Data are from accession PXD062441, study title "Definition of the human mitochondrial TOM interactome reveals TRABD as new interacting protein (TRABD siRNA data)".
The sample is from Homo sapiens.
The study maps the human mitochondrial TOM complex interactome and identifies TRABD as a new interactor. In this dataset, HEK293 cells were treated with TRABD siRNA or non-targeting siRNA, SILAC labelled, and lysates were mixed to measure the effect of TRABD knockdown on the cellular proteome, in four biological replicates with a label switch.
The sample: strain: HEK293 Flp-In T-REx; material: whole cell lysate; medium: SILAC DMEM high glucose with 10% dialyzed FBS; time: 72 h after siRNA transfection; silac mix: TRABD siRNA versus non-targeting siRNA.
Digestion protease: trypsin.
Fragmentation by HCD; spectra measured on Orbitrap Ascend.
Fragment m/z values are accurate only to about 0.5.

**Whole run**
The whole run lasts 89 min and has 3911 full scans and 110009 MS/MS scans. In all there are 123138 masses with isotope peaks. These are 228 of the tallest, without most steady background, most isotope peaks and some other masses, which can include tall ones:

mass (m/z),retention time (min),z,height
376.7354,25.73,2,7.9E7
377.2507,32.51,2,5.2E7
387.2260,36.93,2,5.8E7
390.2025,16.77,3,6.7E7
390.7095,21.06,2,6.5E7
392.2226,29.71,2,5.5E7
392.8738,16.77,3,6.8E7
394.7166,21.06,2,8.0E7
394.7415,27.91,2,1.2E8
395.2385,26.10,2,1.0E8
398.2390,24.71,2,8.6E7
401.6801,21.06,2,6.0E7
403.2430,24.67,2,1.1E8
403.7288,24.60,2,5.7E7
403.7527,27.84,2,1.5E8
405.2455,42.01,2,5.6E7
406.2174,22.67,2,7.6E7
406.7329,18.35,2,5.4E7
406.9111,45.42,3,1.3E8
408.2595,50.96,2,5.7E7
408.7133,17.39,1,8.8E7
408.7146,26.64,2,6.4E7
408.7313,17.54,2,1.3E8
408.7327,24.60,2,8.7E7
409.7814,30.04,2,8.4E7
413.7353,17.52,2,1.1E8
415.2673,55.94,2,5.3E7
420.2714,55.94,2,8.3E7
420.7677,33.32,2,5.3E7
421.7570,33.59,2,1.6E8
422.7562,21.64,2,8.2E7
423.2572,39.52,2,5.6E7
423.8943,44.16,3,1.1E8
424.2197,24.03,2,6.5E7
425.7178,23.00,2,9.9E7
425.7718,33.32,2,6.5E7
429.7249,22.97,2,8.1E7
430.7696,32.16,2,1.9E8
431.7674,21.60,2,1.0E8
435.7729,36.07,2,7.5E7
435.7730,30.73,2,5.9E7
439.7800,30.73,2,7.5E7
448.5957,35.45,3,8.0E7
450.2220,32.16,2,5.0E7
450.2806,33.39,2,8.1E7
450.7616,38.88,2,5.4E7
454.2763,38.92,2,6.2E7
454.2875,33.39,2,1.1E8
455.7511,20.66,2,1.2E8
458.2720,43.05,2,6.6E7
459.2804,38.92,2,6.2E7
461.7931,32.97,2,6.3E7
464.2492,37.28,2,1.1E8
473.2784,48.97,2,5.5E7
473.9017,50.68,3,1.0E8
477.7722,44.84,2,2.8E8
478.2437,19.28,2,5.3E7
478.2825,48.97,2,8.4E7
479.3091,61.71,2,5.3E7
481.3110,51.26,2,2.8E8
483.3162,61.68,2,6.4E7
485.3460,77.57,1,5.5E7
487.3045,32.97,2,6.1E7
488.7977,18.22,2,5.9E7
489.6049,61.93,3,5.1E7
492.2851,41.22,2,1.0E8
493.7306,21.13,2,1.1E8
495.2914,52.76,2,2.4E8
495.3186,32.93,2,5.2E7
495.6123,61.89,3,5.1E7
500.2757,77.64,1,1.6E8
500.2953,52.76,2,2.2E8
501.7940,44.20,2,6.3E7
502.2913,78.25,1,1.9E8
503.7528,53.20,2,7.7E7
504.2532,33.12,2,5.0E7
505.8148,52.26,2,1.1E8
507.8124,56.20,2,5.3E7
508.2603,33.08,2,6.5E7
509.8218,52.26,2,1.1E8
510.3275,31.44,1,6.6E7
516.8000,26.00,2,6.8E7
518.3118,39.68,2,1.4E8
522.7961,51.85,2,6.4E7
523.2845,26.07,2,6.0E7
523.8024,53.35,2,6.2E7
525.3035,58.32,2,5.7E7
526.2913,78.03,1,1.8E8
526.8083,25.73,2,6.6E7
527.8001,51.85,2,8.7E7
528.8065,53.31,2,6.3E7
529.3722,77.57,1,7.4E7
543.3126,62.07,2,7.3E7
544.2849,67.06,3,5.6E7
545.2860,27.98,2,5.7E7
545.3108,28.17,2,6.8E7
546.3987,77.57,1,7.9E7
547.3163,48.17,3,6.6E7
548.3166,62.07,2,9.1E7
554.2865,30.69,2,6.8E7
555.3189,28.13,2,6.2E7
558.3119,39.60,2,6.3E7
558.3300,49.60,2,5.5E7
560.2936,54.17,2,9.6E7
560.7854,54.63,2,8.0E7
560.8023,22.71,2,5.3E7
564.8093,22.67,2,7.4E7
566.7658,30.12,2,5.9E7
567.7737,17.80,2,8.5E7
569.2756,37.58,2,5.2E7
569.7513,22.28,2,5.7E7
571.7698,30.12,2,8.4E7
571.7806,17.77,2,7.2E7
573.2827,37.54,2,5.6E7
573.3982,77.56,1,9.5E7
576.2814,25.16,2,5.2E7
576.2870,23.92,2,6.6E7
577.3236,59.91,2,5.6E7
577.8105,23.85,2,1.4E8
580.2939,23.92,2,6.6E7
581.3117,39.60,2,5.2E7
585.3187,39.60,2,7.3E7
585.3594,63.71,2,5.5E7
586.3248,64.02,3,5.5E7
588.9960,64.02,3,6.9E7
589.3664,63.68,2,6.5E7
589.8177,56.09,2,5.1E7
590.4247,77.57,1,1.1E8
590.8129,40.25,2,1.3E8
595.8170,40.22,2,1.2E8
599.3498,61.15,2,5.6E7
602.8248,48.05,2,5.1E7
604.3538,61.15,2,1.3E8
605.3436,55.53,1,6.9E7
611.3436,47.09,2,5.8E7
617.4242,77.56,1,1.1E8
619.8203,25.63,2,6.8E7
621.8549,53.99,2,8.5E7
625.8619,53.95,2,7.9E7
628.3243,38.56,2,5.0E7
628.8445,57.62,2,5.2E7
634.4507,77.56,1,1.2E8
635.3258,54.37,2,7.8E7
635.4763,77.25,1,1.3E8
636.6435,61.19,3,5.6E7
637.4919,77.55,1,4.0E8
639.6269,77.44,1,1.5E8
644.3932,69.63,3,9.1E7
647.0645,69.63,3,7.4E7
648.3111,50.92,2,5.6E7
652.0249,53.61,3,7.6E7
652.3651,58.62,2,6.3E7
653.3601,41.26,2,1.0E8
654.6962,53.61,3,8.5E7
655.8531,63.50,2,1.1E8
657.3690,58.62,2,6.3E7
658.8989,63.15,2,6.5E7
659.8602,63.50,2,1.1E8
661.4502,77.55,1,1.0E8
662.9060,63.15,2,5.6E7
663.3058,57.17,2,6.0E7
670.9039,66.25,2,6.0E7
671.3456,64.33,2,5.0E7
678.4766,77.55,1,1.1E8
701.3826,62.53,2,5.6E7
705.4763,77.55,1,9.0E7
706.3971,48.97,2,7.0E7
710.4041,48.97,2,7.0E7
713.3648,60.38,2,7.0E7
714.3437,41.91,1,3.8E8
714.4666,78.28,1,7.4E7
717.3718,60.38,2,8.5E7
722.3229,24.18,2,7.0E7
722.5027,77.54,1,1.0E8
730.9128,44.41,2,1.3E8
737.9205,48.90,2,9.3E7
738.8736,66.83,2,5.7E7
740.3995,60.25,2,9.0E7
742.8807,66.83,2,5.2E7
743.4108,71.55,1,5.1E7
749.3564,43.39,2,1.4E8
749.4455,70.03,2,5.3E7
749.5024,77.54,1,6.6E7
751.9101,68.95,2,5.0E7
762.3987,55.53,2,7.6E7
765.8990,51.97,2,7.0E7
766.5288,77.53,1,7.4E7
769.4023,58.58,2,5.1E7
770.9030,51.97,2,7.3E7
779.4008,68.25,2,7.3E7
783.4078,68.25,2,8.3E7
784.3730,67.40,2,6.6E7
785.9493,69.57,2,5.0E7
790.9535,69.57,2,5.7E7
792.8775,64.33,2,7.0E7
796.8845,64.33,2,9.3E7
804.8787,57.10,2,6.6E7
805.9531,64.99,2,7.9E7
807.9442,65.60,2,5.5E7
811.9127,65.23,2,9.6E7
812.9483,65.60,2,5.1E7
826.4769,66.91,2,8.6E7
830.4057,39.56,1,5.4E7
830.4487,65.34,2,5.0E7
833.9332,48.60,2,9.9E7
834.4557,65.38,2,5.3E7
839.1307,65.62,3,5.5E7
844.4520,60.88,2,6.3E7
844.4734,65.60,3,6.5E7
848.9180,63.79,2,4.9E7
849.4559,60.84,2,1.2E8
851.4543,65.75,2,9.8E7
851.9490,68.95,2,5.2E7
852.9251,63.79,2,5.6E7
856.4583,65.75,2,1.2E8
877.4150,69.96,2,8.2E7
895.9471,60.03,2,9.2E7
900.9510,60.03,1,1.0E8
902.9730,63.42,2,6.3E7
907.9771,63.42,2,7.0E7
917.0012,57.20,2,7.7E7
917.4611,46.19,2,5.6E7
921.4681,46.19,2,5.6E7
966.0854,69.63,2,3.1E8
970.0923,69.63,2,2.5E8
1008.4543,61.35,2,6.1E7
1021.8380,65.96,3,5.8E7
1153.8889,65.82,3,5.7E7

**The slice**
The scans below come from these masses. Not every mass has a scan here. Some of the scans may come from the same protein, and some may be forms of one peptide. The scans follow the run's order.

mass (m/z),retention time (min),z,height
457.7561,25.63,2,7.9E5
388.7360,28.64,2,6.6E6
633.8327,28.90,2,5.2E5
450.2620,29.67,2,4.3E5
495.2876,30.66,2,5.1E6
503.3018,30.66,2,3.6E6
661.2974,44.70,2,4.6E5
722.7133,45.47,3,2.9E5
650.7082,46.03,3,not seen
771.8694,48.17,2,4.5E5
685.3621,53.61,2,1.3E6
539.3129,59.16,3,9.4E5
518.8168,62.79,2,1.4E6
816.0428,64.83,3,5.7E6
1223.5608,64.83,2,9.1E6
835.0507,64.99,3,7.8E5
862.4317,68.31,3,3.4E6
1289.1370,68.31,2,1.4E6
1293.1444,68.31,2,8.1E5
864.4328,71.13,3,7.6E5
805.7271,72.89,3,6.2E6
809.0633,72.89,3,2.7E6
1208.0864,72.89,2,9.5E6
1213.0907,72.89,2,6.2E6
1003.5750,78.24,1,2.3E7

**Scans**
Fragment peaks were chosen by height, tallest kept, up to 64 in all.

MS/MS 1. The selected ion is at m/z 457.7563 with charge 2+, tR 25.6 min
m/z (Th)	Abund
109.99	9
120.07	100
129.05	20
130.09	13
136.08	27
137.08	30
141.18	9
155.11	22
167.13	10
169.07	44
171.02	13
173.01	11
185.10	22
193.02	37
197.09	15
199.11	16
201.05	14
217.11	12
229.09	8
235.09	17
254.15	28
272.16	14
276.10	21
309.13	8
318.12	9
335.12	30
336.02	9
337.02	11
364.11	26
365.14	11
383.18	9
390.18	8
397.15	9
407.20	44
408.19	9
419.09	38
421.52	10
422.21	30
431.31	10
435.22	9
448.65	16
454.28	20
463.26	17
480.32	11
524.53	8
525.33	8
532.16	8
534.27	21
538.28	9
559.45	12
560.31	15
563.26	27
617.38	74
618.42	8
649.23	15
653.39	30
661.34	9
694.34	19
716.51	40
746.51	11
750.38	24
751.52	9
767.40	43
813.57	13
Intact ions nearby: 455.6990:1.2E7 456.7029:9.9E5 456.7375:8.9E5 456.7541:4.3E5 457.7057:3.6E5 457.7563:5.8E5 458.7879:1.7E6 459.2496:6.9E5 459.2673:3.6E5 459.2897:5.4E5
Interpreted peaks: 155.11 = y1, 254.15 = y2, 383.18 = y3, 454.28 = y4, 617.38 = y5, 716.51 = y6, 813.57 = y7, 407.20 = y7++, 199.11 = b2, 661.34 = b6, 137.08 = y1-H2O, 171.02 = a2, 136.08 = immonium Y, 618.42 = y5 iso1
Possible sequences: {"TPVYAEVK[+8.0142]": "confident"}
Source protein: Protein argonaute-2 (AGO2, Q9UKV8) (or a close relative)

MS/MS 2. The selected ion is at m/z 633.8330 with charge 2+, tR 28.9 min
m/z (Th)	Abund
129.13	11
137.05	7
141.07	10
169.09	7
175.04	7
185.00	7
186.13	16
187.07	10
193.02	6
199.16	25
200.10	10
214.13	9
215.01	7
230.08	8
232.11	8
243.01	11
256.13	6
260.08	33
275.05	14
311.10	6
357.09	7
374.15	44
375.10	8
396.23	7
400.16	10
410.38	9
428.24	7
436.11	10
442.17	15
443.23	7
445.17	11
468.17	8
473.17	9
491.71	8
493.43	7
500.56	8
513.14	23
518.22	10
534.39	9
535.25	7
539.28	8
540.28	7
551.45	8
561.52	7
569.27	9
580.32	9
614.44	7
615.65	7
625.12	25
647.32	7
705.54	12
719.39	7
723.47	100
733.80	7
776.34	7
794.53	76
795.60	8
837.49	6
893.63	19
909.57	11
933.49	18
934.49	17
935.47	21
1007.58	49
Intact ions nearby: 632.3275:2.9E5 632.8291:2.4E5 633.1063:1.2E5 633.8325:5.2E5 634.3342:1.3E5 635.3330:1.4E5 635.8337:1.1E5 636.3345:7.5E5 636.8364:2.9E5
Interpreted peaks: 256.13 = y2, 442.17 = y4, 513.14 = y5, 723.47 = y7, 794.53 = y8, 893.63 = y9, 1007.58 = y10, 260.08 = b2, 374.15 = b3, 473.17 = b4, 137.05 = y1-H2O, 776.34 = y8-H2O, 357.09 = b3-NH3, 232.11 = a2, 445.17 = a4, 625.12 = precursor-H2O++, 375.10 = b3 iso1, 795.60 = y8 iso1
Possible sequences: {"VC[+57.0215]NVAPIAGETK[+8.0142]": "confident"}
Source protein: Nucleolar GTP-binding protein 2 (GNL2, Q13823)

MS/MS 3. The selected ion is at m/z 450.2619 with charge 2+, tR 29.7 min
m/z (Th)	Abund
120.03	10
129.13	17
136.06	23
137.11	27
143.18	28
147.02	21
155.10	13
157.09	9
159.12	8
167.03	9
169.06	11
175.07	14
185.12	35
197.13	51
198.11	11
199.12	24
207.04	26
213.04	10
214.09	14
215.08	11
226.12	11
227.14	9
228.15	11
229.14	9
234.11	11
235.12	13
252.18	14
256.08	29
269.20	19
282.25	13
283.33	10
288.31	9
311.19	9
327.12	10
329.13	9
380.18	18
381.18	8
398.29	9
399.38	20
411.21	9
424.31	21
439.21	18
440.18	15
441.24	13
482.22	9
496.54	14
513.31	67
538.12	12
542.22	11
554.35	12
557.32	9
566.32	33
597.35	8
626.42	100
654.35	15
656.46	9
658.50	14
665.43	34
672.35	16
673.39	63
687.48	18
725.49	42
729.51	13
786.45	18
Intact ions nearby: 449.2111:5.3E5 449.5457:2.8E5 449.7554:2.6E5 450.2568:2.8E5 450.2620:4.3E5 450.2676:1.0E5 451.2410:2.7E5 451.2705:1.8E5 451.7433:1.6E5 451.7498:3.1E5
Interpreted peaks: 185.12 = y1, 399.38 = y3, 513.31 = y4, 626.42 = y5, 725.49 = y6, 175.07 = b2, 157.09 = b2-H2O, 256.08 = b3-H2O, 147.02 = a2
Possible sequences: {"SSVINTLR[+10.0083]": "confident"}
Source protein: Nucleolar GTP-binding protein 2 (GNL2, Q13823)

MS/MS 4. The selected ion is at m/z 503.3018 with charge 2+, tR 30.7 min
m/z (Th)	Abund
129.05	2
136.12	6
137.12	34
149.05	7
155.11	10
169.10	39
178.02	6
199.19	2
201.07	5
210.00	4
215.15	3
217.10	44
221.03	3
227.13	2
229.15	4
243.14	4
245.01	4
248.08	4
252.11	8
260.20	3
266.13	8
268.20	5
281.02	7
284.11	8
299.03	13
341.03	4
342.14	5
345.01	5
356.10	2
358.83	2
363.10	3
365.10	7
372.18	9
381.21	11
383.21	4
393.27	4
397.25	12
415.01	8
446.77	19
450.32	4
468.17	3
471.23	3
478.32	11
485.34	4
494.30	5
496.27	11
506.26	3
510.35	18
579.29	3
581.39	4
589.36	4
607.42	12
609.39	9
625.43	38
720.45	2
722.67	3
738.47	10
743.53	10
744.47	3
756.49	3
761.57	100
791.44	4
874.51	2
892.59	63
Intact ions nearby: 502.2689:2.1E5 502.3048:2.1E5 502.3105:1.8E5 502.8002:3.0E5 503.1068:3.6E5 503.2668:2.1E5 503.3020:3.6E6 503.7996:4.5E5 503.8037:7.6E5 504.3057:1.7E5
Interpreted peaks: 155.11 = y1, 284.11 = y2, 397.25 = y3, 510.35 = y4, 625.43 = y5, 761.57 = y6, 892.59 = y7, 446.77 = y7++, 381.21 = b3, 496.27 = b4, 609.39 = b5, 137.12 = y1-H2O, 266.13 = y2-H2O, 607.42 = y5-H2O, 743.53 = y6-H2O, 874.51 = y7-H2O, 227.13 = b2-H2O, 478.32 = b4-H2O, 217.10 = a2, 581.39 = a5
Possible sequences: {"IMK[+8.0142]DILEK[+8.0142]": "confident"}
Source protein: Heat shock protein HSP 90-alpha (HSP90AA1, P07900)

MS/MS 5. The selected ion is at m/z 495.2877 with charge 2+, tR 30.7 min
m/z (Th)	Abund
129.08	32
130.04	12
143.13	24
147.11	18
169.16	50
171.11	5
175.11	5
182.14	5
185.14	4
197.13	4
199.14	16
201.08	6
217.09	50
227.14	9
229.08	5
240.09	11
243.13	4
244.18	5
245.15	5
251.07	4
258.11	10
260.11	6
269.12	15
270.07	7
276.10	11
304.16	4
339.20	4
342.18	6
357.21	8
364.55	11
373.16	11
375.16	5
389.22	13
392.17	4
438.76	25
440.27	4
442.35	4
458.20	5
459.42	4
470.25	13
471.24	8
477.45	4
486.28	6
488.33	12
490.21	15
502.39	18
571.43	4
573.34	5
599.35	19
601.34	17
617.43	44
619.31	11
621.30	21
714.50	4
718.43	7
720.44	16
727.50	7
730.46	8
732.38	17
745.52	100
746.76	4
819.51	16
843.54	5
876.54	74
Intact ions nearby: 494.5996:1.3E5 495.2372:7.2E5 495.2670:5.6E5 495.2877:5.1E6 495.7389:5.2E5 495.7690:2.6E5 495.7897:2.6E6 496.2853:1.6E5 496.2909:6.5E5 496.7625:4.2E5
Compared with scan 4, the neutral mass is about 16.03 Da lighter. Shifted by that mass, divided by the ion's charge: scan 4's y6 to 745.52, y7 to 876.54, y7++ to 438.76.
Interpreted peaks: 147.11 = y1, 276.10 = y2, 389.22 = y3, 502.39 = y4, 617.43 = y5, 745.52 = y6, 876.54 = y7, 438.76 = y7++, 245.15 = b2, 488.33 = b4, 601.34 = b5, 714.50 = b6, 843.54 = b7, 129.08 = y1-H2O, 258.11 = y2-H2O, 599.35 = y5-H2O, 727.50 = y6-H2O, 227.14 = b2-H2O, 470.25 = b4-H2O, 217.09 = a2, 373.16 = b3 or y6++, 486.28 = precursor-H2O++
Possible sequences: {"IMKDILEK": "confident"}
Source protein: Heat shock protein HSP 90-alpha (HSP90AA1, P07900)

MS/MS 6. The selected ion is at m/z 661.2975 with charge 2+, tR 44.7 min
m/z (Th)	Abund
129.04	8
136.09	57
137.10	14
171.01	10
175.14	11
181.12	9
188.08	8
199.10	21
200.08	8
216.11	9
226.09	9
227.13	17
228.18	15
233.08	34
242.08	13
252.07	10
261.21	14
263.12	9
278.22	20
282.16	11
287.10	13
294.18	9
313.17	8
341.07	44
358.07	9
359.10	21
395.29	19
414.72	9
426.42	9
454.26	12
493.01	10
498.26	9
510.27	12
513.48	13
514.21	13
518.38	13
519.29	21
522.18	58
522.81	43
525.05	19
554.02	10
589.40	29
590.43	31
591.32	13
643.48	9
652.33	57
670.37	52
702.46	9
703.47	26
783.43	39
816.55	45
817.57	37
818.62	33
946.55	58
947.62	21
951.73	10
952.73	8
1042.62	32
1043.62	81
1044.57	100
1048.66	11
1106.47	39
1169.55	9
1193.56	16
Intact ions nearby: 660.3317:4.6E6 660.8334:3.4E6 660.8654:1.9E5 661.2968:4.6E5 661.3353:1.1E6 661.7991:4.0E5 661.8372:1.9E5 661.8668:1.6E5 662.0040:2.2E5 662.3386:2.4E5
Interpreted peaks: 282.16 = y2, 395.29 = y3, 510.27 = y4, 670.37 = y5, 783.43 = y6, 946.55 = y7, 1106.47 = y8, 554.02 = y8++, 1193.56 = y9, 216.11 = b2, 199.10 = b2-NH3, 358.07 = b3-H2O, 359.10 = b3-NH3, 522.18 = b4-NH3, 188.08 = a2, 136.09 = immonium Y, 947.62 = y7 iso1
Possible sequences: {"QSC[+57.0215]YLC[+57.0215]DLPR[+10.0083]": "confident"}
Source protein: Interferon regulatory factor 2-binding protein 2 (IRF2BP2, Q7Z5L9) (or a close relative)

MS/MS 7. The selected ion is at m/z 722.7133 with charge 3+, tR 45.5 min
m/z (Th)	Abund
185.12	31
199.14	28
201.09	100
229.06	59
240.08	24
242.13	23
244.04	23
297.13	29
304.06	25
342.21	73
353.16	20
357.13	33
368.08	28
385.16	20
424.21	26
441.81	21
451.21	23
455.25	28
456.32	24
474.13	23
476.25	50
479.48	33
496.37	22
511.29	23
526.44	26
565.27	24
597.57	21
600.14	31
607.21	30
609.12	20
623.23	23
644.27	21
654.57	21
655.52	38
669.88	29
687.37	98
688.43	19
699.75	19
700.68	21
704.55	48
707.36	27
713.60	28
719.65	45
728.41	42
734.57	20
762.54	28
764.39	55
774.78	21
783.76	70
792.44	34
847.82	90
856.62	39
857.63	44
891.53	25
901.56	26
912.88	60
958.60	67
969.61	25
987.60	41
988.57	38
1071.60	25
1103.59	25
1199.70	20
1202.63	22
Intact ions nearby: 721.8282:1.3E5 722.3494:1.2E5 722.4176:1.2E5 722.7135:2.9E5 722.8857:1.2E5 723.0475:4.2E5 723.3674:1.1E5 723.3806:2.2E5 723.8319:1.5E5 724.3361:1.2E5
Interpreted peaks: 185.12 = y1, 353.16 = y3, 424.21 = y4, 707.36 = y7, 764.39 = y8, 901.56 = y9, 451.21 = y9++, 958.60 = y10, 1071.60 = y11, 1199.70 = y12, 600.14 = y12++, 728.41 = y14++, 792.44 = y15++, 856.62 = y16++, 912.88 = y17++, 609.12 = y17+++, 969.61 = y18++, 229.06 = b2, 342.21 = b3, 455.25 = b4, 201.09 = a2, 565.27 = b5-H2O or y16-H2O+++
Possible sequences: {"DILLQQQQQLGHGGPEAAPR[+10.0083]": "confident"}
Source protein: Interferon regulatory factor 2-binding protein 2 (IRF2BP2, Q7Z5L9)

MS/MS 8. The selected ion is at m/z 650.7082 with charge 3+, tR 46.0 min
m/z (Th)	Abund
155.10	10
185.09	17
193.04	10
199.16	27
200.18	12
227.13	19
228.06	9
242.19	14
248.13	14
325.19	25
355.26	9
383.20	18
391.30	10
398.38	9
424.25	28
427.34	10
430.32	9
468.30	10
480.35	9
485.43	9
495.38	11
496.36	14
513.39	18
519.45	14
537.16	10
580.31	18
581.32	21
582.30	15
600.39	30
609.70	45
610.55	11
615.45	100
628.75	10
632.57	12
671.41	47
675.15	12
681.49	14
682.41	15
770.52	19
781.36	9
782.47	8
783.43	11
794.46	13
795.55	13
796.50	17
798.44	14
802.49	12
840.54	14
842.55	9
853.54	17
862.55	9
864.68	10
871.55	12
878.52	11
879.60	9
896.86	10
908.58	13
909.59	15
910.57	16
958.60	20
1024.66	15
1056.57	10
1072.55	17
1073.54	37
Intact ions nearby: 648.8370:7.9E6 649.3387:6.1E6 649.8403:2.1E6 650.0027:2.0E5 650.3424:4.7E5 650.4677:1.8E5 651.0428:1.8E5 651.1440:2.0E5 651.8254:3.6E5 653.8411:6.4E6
Interpreted peaks: 185.09 = y1, 355.26 = y3, 513.39 = y5, 600.39 = y6, 671.41 = y7, 770.52 = y8, 871.55 = y9, 958.60 = y10, 794.46 = y15++, 862.55 = y16++, 227.13 = b2, 864.68 = b7, 798.44 = b15++, 495.38 = y5-H2O, 496.36 = y5-NH3, 199.16 = a2, 853.54 = y9-H2O or y16-H2O++
Possible sequences: {"IIK[+8.0142]PLQYQSTVASGTVAR[+10.0083]": "confident"}
Source protein: Nucleolar GTP-binding protein 2 (GNL2, Q13823)

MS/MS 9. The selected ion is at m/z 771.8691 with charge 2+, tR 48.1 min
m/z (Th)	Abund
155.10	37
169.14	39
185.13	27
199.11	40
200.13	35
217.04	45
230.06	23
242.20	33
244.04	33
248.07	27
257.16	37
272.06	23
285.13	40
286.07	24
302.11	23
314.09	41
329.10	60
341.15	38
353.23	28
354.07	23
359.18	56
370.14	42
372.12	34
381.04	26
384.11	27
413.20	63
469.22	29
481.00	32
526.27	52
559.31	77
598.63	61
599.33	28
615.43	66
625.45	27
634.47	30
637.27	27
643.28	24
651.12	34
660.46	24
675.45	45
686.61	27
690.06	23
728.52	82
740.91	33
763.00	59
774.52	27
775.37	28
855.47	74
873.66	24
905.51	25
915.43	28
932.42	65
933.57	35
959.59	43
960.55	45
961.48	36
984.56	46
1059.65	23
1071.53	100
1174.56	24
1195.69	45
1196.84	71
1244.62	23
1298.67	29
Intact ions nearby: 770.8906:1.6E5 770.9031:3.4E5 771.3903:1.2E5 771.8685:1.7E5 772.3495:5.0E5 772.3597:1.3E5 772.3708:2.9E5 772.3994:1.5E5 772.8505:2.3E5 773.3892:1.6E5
Interpreted peaks: 185.13 = y1, 314.09 = y2, 643.28 = y5, 855.47 = y7, 984.56 = y8, 1071.53 = y9, 1298.67 = y11, 359.18 = b3, 559.31 = b5, 341.15 = b3-H2O, 217.04 = a2, 763.00 = precursor-H2O++
Possible sequences: {"MINLSEPDTIDER[+10.0083]": "confident"}
Source protein: Plastin-1 (PLS1, Q14651)

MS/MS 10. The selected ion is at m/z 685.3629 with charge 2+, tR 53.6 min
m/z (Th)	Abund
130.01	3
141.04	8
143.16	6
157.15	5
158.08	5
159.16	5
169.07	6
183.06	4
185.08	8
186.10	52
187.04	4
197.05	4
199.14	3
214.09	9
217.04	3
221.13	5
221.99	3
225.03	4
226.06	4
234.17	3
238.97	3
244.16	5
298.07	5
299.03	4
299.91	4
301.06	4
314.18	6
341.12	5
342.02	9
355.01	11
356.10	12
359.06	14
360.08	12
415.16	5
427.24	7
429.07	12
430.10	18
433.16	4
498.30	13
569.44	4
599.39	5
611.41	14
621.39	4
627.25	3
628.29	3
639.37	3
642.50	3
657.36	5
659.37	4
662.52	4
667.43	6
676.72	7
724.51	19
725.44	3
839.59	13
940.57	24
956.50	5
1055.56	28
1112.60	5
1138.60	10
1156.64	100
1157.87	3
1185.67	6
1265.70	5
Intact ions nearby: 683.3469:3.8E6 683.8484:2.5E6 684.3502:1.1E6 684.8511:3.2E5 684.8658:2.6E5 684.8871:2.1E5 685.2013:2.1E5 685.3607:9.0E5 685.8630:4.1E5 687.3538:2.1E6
Interpreted peaks: 185.08 = y1, 314.18 = y2, 427.24 = y3, 498.30 = y4, 611.41 = y5, 724.51 = y6, 839.59 = y7, 940.57 = y8, 1055.56 = y9, 1156.64 = y10, 214.09 = b2, 430.10 = b4, 1185.67 = b11, 1138.60 = y10-H2O, 197.05 = b2-NH3, 298.07 = b3-NH3, 186.10 = a2, 725.44 = y6 iso1
Possible sequences: {"NVTDTDILALER[+10.0083]": "confident"}
Source protein: Golgi pH regulator A (GPR89A, B7ZAQ6)

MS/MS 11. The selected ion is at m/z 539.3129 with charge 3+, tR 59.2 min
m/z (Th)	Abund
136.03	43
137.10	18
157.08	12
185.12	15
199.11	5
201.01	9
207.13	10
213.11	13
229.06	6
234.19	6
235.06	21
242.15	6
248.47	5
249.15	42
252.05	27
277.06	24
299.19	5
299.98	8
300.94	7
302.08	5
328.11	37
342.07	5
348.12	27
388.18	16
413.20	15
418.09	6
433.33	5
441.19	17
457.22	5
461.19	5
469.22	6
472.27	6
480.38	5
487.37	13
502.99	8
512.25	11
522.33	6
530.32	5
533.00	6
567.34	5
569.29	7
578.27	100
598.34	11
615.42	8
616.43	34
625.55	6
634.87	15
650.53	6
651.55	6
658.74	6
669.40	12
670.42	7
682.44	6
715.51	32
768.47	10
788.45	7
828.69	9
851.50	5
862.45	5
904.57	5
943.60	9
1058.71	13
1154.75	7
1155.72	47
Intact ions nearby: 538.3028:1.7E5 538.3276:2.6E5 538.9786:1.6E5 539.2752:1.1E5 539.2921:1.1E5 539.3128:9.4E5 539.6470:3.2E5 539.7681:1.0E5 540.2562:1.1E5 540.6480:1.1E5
Interpreted peaks: 252.05 = y2, 388.18 = y3, 487.37 = y4, 616.43 = y5, 715.51 = y6, 828.69 = y7, 943.60 = y8, 472.27 = y8++, 1058.71 = y9, 1155.72 = y10, 578.27 = y10++, 634.87 = y11++, 348.12 = b3, 461.19 = b4, 788.45 = b7, 234.19 = y2-H2O, 598.34 = y5-H2O, 249.15 = a2, 433.33 = a4, 277.06 = b2 or y7+++, 136.03 = immonium Y
Possible sequences: {"IYALPDDLVEVK[+8.0142]PK[+8.0142]": "confident"}
Source protein: Plastin-1 (PLS1, Q14651)

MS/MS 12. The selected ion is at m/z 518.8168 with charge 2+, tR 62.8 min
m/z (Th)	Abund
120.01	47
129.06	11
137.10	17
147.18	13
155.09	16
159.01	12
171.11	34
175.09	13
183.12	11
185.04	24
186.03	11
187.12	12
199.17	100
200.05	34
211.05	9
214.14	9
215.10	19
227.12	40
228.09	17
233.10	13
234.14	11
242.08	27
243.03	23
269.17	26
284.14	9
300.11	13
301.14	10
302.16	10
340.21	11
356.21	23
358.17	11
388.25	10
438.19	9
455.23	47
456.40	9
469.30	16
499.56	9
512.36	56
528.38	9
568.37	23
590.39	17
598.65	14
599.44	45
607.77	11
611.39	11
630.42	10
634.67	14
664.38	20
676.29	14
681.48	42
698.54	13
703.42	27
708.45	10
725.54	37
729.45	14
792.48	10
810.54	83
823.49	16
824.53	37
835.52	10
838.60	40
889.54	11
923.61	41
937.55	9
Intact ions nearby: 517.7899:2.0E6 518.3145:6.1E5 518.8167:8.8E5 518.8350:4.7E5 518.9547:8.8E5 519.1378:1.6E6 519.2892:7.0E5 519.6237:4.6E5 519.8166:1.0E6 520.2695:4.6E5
Interpreted peaks: 155.09 = y1, 269.17 = y2, 455.23 = y3, 568.37 = y4, 681.48 = y5, 810.54 = y6, 923.61 = y7, 227.12 = b2, 356.21 = b3, 469.30 = b4, 137.10 = y1-H2O, 438.19 = y3-NH3, 664.38 = y5-NH3, 792.48 = y6-H2O, 199.17 = a2, 159.01 = immonium W, 456.40 = y3 iso1
Possible sequences: {"LLELLWNK[+8.0142]": "confident"}
Source protein: COP9 signalosome complex subunit 5 (COPS5, Q92905)

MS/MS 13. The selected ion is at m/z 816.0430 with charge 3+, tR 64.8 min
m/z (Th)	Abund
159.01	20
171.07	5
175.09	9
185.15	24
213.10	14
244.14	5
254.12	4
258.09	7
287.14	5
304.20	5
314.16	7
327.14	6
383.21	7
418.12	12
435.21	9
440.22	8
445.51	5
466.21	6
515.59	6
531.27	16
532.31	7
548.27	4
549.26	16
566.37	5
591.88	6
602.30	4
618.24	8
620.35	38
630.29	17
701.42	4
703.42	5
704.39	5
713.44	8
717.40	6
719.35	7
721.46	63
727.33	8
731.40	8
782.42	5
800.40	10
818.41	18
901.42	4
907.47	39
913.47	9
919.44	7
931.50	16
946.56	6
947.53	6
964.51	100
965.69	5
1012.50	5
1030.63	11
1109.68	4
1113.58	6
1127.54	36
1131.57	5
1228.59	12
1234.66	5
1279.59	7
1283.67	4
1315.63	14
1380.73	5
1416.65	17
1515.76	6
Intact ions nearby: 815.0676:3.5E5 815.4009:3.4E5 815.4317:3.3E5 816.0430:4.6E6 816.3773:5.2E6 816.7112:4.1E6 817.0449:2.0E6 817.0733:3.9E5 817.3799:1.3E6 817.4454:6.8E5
Interpreted peaks: 175.09 = y1, 304.20 = y2, 435.21 = y3, 549.26 = y4, 620.35 = y5, 721.46 = y6, 907.47 = y7, 964.51 = y8, 1127.54 = y9, 1228.59 = y10, 1315.63 = y11, 1416.65 = y12, 1515.76 = y13, 213.10 = b2, 314.16 = b3, 818.41 = b7, 931.50 = b8, 1030.63 = b9, 1131.57 = b10, 566.37 = b10++, 287.14 = y2-NH3, 531.27 = y4-H2O, 602.30 = y5-H2O, 703.42 = y6-H2O, 704.39 = y6-NH3, 946.56 = y8-H2O, 947.53 = y8-NH3, 383.21 = b4-H2O, 800.40 = b7-H2O, 913.47 = b8-H2O, 1012.50 = b9-H2O, 1113.58 = b10-H2O, 185.15 = a2, 630.29 = a6, 159.01 = immonium W, 965.69 = y8 iso1
Possible sequences: {"LVTSPC[+57.0215]C[+57.0215]IVTSTYGWTANMER": "confident"}
Source protein: Heat shock protein HSP 90-alpha (HSP90AA1, P07900)

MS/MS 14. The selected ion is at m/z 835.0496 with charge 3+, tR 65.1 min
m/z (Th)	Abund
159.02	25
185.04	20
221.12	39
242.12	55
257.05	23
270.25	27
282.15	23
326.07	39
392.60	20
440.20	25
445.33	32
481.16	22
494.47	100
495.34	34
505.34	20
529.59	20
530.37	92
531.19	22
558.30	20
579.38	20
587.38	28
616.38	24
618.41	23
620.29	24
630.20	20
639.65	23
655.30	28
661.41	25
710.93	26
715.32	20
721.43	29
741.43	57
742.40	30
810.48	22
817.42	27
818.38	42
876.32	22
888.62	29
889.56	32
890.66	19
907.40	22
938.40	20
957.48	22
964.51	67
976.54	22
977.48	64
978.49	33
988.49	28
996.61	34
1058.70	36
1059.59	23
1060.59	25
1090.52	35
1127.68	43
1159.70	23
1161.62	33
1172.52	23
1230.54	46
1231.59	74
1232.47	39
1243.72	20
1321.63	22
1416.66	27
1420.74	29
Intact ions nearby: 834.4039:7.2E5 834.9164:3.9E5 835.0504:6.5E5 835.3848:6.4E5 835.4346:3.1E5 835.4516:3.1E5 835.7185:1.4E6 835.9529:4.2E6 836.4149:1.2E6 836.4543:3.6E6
Interpreted peaks: 620.29 = y5, 721.43 = y6, 907.40 = y7, 964.51 = y8, 1127.68 = y9, 1416.66 = y12, 270.25 = b2, 715.32 = b6, 988.49 = b8, 440.20 = b4-H2O, 242.12 = a2, 159.02 = immonium W
Possible sequences: {"[+57.0215]-LVTSPC[+57.0215]C[+57.0215]IVTSTYGWTANMER": "doubtful"}
Source protein: Heat shock protein HSP 90-alpha (HSP90AA1, P07900), if the peptide is right

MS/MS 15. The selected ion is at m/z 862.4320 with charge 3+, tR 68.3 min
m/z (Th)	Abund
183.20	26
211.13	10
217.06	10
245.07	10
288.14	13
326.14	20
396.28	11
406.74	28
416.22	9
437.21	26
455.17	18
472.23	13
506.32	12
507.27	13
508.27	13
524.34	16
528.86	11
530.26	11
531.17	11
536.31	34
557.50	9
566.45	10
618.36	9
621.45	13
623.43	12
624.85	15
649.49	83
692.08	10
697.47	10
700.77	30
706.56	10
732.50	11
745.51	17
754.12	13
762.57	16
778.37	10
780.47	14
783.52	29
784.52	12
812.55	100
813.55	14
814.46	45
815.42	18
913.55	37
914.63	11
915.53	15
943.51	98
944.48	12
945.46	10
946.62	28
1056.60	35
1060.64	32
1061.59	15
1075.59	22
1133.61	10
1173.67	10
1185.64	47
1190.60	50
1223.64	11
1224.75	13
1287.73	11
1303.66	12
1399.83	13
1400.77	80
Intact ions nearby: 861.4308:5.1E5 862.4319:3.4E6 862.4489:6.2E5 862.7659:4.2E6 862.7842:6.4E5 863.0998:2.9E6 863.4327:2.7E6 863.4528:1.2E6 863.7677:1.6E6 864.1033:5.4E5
Interpreted peaks: 396.28 = y3, 524.34 = y4, 623.43 = y5, 783.52 = y6, 946.62 = y7, 1075.59 = y8, 1190.60 = y9, 1303.66 = y10, 1400.77 = y11, 700.77 = y11++, 1224.75 = y20++, 437.21 = b4, 536.31 = b5, 649.49 = b6, 812.55 = b7, 406.74 = b7++, 943.51 = b8, 472.23 = b8++, 1056.60 = b9, 528.86 = b9++, 1185.64 = b10, 506.32 = y4-H2O, 692.08 = y11-H2O++, 621.45 = a6, 915.53 = a8, 813.55 = b7 iso1, 944.48 = b8 iso1
Possible sequences: {"HGLEVIYMIEPIDEYC[+57.0215]VQQLK[+8.0142]": "confident"}
Source protein: Heat shock protein HSP 90-alpha (HSP90AA1, P07900)

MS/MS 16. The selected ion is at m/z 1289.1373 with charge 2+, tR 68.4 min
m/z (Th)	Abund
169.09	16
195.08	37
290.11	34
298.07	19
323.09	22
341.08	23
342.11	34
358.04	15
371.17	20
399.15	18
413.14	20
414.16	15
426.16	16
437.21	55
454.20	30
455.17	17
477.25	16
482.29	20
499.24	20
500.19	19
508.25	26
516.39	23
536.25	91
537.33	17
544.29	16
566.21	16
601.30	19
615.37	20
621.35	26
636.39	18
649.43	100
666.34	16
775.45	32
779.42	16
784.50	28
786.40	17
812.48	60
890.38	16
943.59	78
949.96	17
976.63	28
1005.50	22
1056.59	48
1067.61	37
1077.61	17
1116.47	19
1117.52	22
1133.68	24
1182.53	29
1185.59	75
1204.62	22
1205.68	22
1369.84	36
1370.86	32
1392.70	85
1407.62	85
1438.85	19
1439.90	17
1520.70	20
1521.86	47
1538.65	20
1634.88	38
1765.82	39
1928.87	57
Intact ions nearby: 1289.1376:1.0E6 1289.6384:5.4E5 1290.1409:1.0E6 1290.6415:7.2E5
Against scan 15, this peptide measures about 8.01 Da lighter. Shared peaks include that scan's b4, b5, b6, b7, b8, b9 and b10. Shifted by that mass: that scan's y4 to 516.39, y5 to 615.37, y6 to 775.45, y8 to 1067.61, y9 to 1182.53.
Interpreted peaks: 516.39 = y4, 615.37 = y5, 775.45 = y6, 1067.61 = y8, 1182.53 = y9, 1392.70 = y11, 1521.86 = y12, 1634.88 = y13, 1765.82 = y14, 1928.87 = y15, 195.08 = b2, 437.21 = b4, 536.25 = b5, 649.43 = b6, 812.48 = b7, 943.59 = b8, 1056.59 = b9, 1185.59 = b10, 371.17 = y3-NH3, 499.24 = y4-NH3, 290.11 = b3-H2O, 508.25 = a5, 621.35 = a6, 784.50 = a7, 537.33 = b5 iso1
Possible sequences: {"HGLEVIYMIEPIDEYC[+57.0215]VQQLK": "confident"}
Source protein: Heat shock protein HSP 90-alpha (HSP90AA1, P07900)

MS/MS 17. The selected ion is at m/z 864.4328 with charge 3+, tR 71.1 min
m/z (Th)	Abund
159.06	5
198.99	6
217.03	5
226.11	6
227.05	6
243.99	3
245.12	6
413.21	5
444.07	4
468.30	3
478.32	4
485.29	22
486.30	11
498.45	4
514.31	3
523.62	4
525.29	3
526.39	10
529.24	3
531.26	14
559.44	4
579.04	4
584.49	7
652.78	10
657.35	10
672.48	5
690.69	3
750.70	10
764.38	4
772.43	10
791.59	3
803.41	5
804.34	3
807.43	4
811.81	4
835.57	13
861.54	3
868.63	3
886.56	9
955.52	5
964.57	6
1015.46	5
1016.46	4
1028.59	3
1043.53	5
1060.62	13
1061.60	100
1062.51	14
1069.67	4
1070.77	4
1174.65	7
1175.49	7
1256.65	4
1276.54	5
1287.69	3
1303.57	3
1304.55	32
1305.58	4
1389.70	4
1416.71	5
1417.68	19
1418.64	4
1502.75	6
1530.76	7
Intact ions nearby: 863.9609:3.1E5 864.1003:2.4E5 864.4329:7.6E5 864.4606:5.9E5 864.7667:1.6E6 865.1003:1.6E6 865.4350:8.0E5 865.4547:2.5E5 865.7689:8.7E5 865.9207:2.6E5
Interpreted peaks: 559.44 = y4, 672.48 = y5, 835.57 = y6, 964.57 = y7, 1061.60 = y8, 531.26 = y8++, 1174.65 = y9, 1287.69 = y10, 1416.71 = y11, 413.21 = b3, 526.39 = b4, 657.35 = b5, 772.43 = b6, 886.56 = b7, 1304.55 = b10, 652.78 = b10++, 1417.68 = b11, 1530.76 = b12, 1043.53 = y8-H2O, 1028.59 = b8-H2O, 1062.51 = y8 iso1, 1305.58 = b10 iso1, 1418.64 = b11 iso1
Possible sequences: {"R[+10.0083]VFIMDNC[+57.0215]EELIPEYLNFIR[+10.0083]": "confident"}
Source protein: Heat shock protein HSP 90-alpha (HSP90AA1, P07900)

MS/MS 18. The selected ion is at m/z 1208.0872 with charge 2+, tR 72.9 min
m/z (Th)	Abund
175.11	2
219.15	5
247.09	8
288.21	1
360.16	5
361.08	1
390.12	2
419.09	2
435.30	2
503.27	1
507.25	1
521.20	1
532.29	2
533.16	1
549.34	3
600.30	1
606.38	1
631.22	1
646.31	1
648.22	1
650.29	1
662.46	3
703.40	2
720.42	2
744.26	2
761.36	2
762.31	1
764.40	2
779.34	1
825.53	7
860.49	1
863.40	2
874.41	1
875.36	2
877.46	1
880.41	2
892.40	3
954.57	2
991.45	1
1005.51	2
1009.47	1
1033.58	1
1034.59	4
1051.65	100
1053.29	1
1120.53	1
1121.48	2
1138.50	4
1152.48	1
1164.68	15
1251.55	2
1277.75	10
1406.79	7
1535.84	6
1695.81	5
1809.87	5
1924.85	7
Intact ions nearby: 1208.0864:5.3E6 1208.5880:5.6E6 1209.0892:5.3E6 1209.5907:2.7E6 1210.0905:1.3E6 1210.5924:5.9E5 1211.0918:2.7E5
Interpreted peaks: 175.11 = y1, 288.21 = y2, 435.30 = y3, 549.34 = y4, 662.46 = y5, 825.53 = y6, 954.57 = y7, 1051.65 = y8, 1164.68 = y9, 1277.75 = y10, 1406.79 = y11, 1535.84 = y12, 1695.81 = y13, 1809.87 = y14, 1924.85 = y15, 247.09 = b2, 360.16 = b3, 720.42 = b6, 880.41 = b7, 1009.47 = b8, 1138.50 = b9, 1251.55 = b10, 1034.59 = y8-NH3, 863.40 = b7-NH3, 991.45 = b8-H2O, 219.15 = a2, 361.08 = b3 iso1
Possible sequences: {"VFIMDNC[+57.0215]EELIPEYLNFIR": "confident"}
Source protein: Heat shock protein HSP 90-alpha (HSP90AA1, P07900)

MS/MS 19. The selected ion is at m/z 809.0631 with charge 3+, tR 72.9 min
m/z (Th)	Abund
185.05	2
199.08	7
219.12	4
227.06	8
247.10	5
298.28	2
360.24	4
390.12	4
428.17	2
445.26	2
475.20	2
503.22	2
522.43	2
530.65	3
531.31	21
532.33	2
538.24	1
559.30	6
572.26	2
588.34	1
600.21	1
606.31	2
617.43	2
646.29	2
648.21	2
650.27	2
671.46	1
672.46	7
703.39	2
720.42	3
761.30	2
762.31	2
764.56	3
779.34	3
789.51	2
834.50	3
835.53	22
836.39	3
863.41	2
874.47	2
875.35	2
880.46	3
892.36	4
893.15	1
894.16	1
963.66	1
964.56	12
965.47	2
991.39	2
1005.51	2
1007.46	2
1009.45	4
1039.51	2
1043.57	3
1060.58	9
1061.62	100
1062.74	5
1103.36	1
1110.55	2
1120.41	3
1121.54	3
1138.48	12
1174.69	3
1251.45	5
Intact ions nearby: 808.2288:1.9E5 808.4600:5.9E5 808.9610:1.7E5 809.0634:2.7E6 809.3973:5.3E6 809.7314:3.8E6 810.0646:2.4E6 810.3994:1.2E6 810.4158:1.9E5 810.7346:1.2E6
Against scan 18, the neutral mass is about 10.01 Da heavier. Shared peaks include that scan's b2, b3, b6, b7, b8, b9 and b10. Shifted by that mass: scan 18's y1 to 185.05, y4 to 559.30, y5 to 672.46, y6 to 835.53, y7 to 964.56.
Interpreted peaks: 185.05 = y1, 559.30 = y4, 672.46 = y5, 835.53 = y6, 964.56 = y7, 1061.62 = y8, 531.31 = y8++, 1174.69 = y9, 247.10 = b2, 360.24 = b3, 606.31 = b5, 720.42 = b6, 880.46 = b7, 1009.45 = b8, 1138.48 = b9, 1251.45 = b10, 1043.57 = y8-H2O, 764.56 = y12-H2O++, 703.39 = b6-NH3, 1120.41 = b9-H2O, 219.12 = a2, 836.39 = y6 iso1, 965.47 = y7 iso1, 1062.74 = y8 iso1
Possible sequences: {"VFIMDNC[+57.0215]EELIPEYLNFIR[+10.0083]": "confident"}
Source protein: Heat shock protein HSP 90-alpha (HSP90AA1, P07900)

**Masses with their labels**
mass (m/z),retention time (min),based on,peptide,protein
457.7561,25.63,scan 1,TPVYAEVK[+8.0142],AGO2 (or a close relative)
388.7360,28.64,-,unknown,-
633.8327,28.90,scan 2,VC[+57.0215]NVAPIAGETK[+8.0142],GNL2
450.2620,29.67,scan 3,SSVINTLR[+10.0083],GNL2
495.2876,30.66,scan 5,IMKDILEK,HSP90AA1
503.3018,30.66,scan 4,IMK[+8.0142]DILEK[+8.0142],HSP90AA1
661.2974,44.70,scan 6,QSC[+57.0215]YLC[+57.0215]DLPR[+10.0083],IRF2BP2 (or a close relative)
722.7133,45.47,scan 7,DILLQQQQQLGHGGPEAAPR[+10.0083],IRF2BP2
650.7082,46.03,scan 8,IIK[+8.0142]PLQYQSTVASGTVAR[+10.0083],GNL2
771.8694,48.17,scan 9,MINLSEPDTIDER[+10.0083],PLS1
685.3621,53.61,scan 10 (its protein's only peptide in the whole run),NVTDTDILALER[+10.0083],GPR89A (rests on one peptide)
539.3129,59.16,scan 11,IYALPDDLVEVK[+8.0142]PK[+8.0142],PLS1
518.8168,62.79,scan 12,LLELLWNK[+8.0142],COPS5
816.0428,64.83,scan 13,LVTSPC[+57.0215]C[+57.0215]IVTSTYGWTANMER,HSP90AA1
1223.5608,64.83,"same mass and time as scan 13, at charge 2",LVTSPC[+57.0215]C[+57.0215]IVTSTYGWTANMER,HSP90AA1
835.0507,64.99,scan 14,[+57.0215]-LVTSPC[+57.0215]C[+57.0215]IVTSTYGWTANMER (only a guess),"HSP90AA1, if the peptide is right"
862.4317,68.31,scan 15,HGLEVIYMIEPIDEYC[+57.0215]VQQLK[+8.0142],HSP90AA1
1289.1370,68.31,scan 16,HGLEVIYMIEPIDEYC[+57.0215]VQQLK,HSP90AA1
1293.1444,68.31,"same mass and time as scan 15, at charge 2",HGLEVIYMIEPIDEYC[+57.0215]VQQLK[+8.0142],HSP90AA1
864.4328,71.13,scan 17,R[+10.0083]VFIMDNC[+57.0215]EELIPEYLNFIR[+10.0083],HSP90AA1
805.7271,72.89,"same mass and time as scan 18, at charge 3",VFIMDNC[+57.0215]EELIPEYLNFIR,HSP90AA1
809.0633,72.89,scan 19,VFIMDNC[+57.0215]EELIPEYLNFIR[+10.0083],HSP90AA1
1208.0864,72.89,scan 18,VFIMDNC[+57.0215]EELIPEYLNFIR,HSP90AA1
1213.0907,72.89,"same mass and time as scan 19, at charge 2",VFIMDNC[+57.0215]EELIPEYLNFIR[+10.0083],HSP90AA1
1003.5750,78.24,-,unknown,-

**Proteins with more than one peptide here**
- Scans 2, 3 and 8: 3 peptides of Nucleolar GTP-binding protein 2 (GNL2, Q13823). These scans cover residues 56-73, 324-331 and 335-346 of its 731 residues.
- Scans 4, 5, 13, 15, 16, 17, 18 and 19: 5 peptides of Heat shock protein HSP 90-alpha (HSP90AA1, P07900). These scans cover residues 367-386, 514-534, 574-581 and 592-612 of its 732 residues. Scan 14 may belong here too.
- Scans 6 and 7: 2 peptides of Interferon regulatory factor 2-binding protein 2 (IRF2BP2, Q7Z5L9). These scans cover residues 14-23 and 90-109 of its 587 residues. 1 of the peptides could also come from a close relative.
- Scans 9 and 11: 2 peptides of Plastin-1 (PLS1, Q14651). These scans cover residues 168-180 and 598-611 of its 629 residues.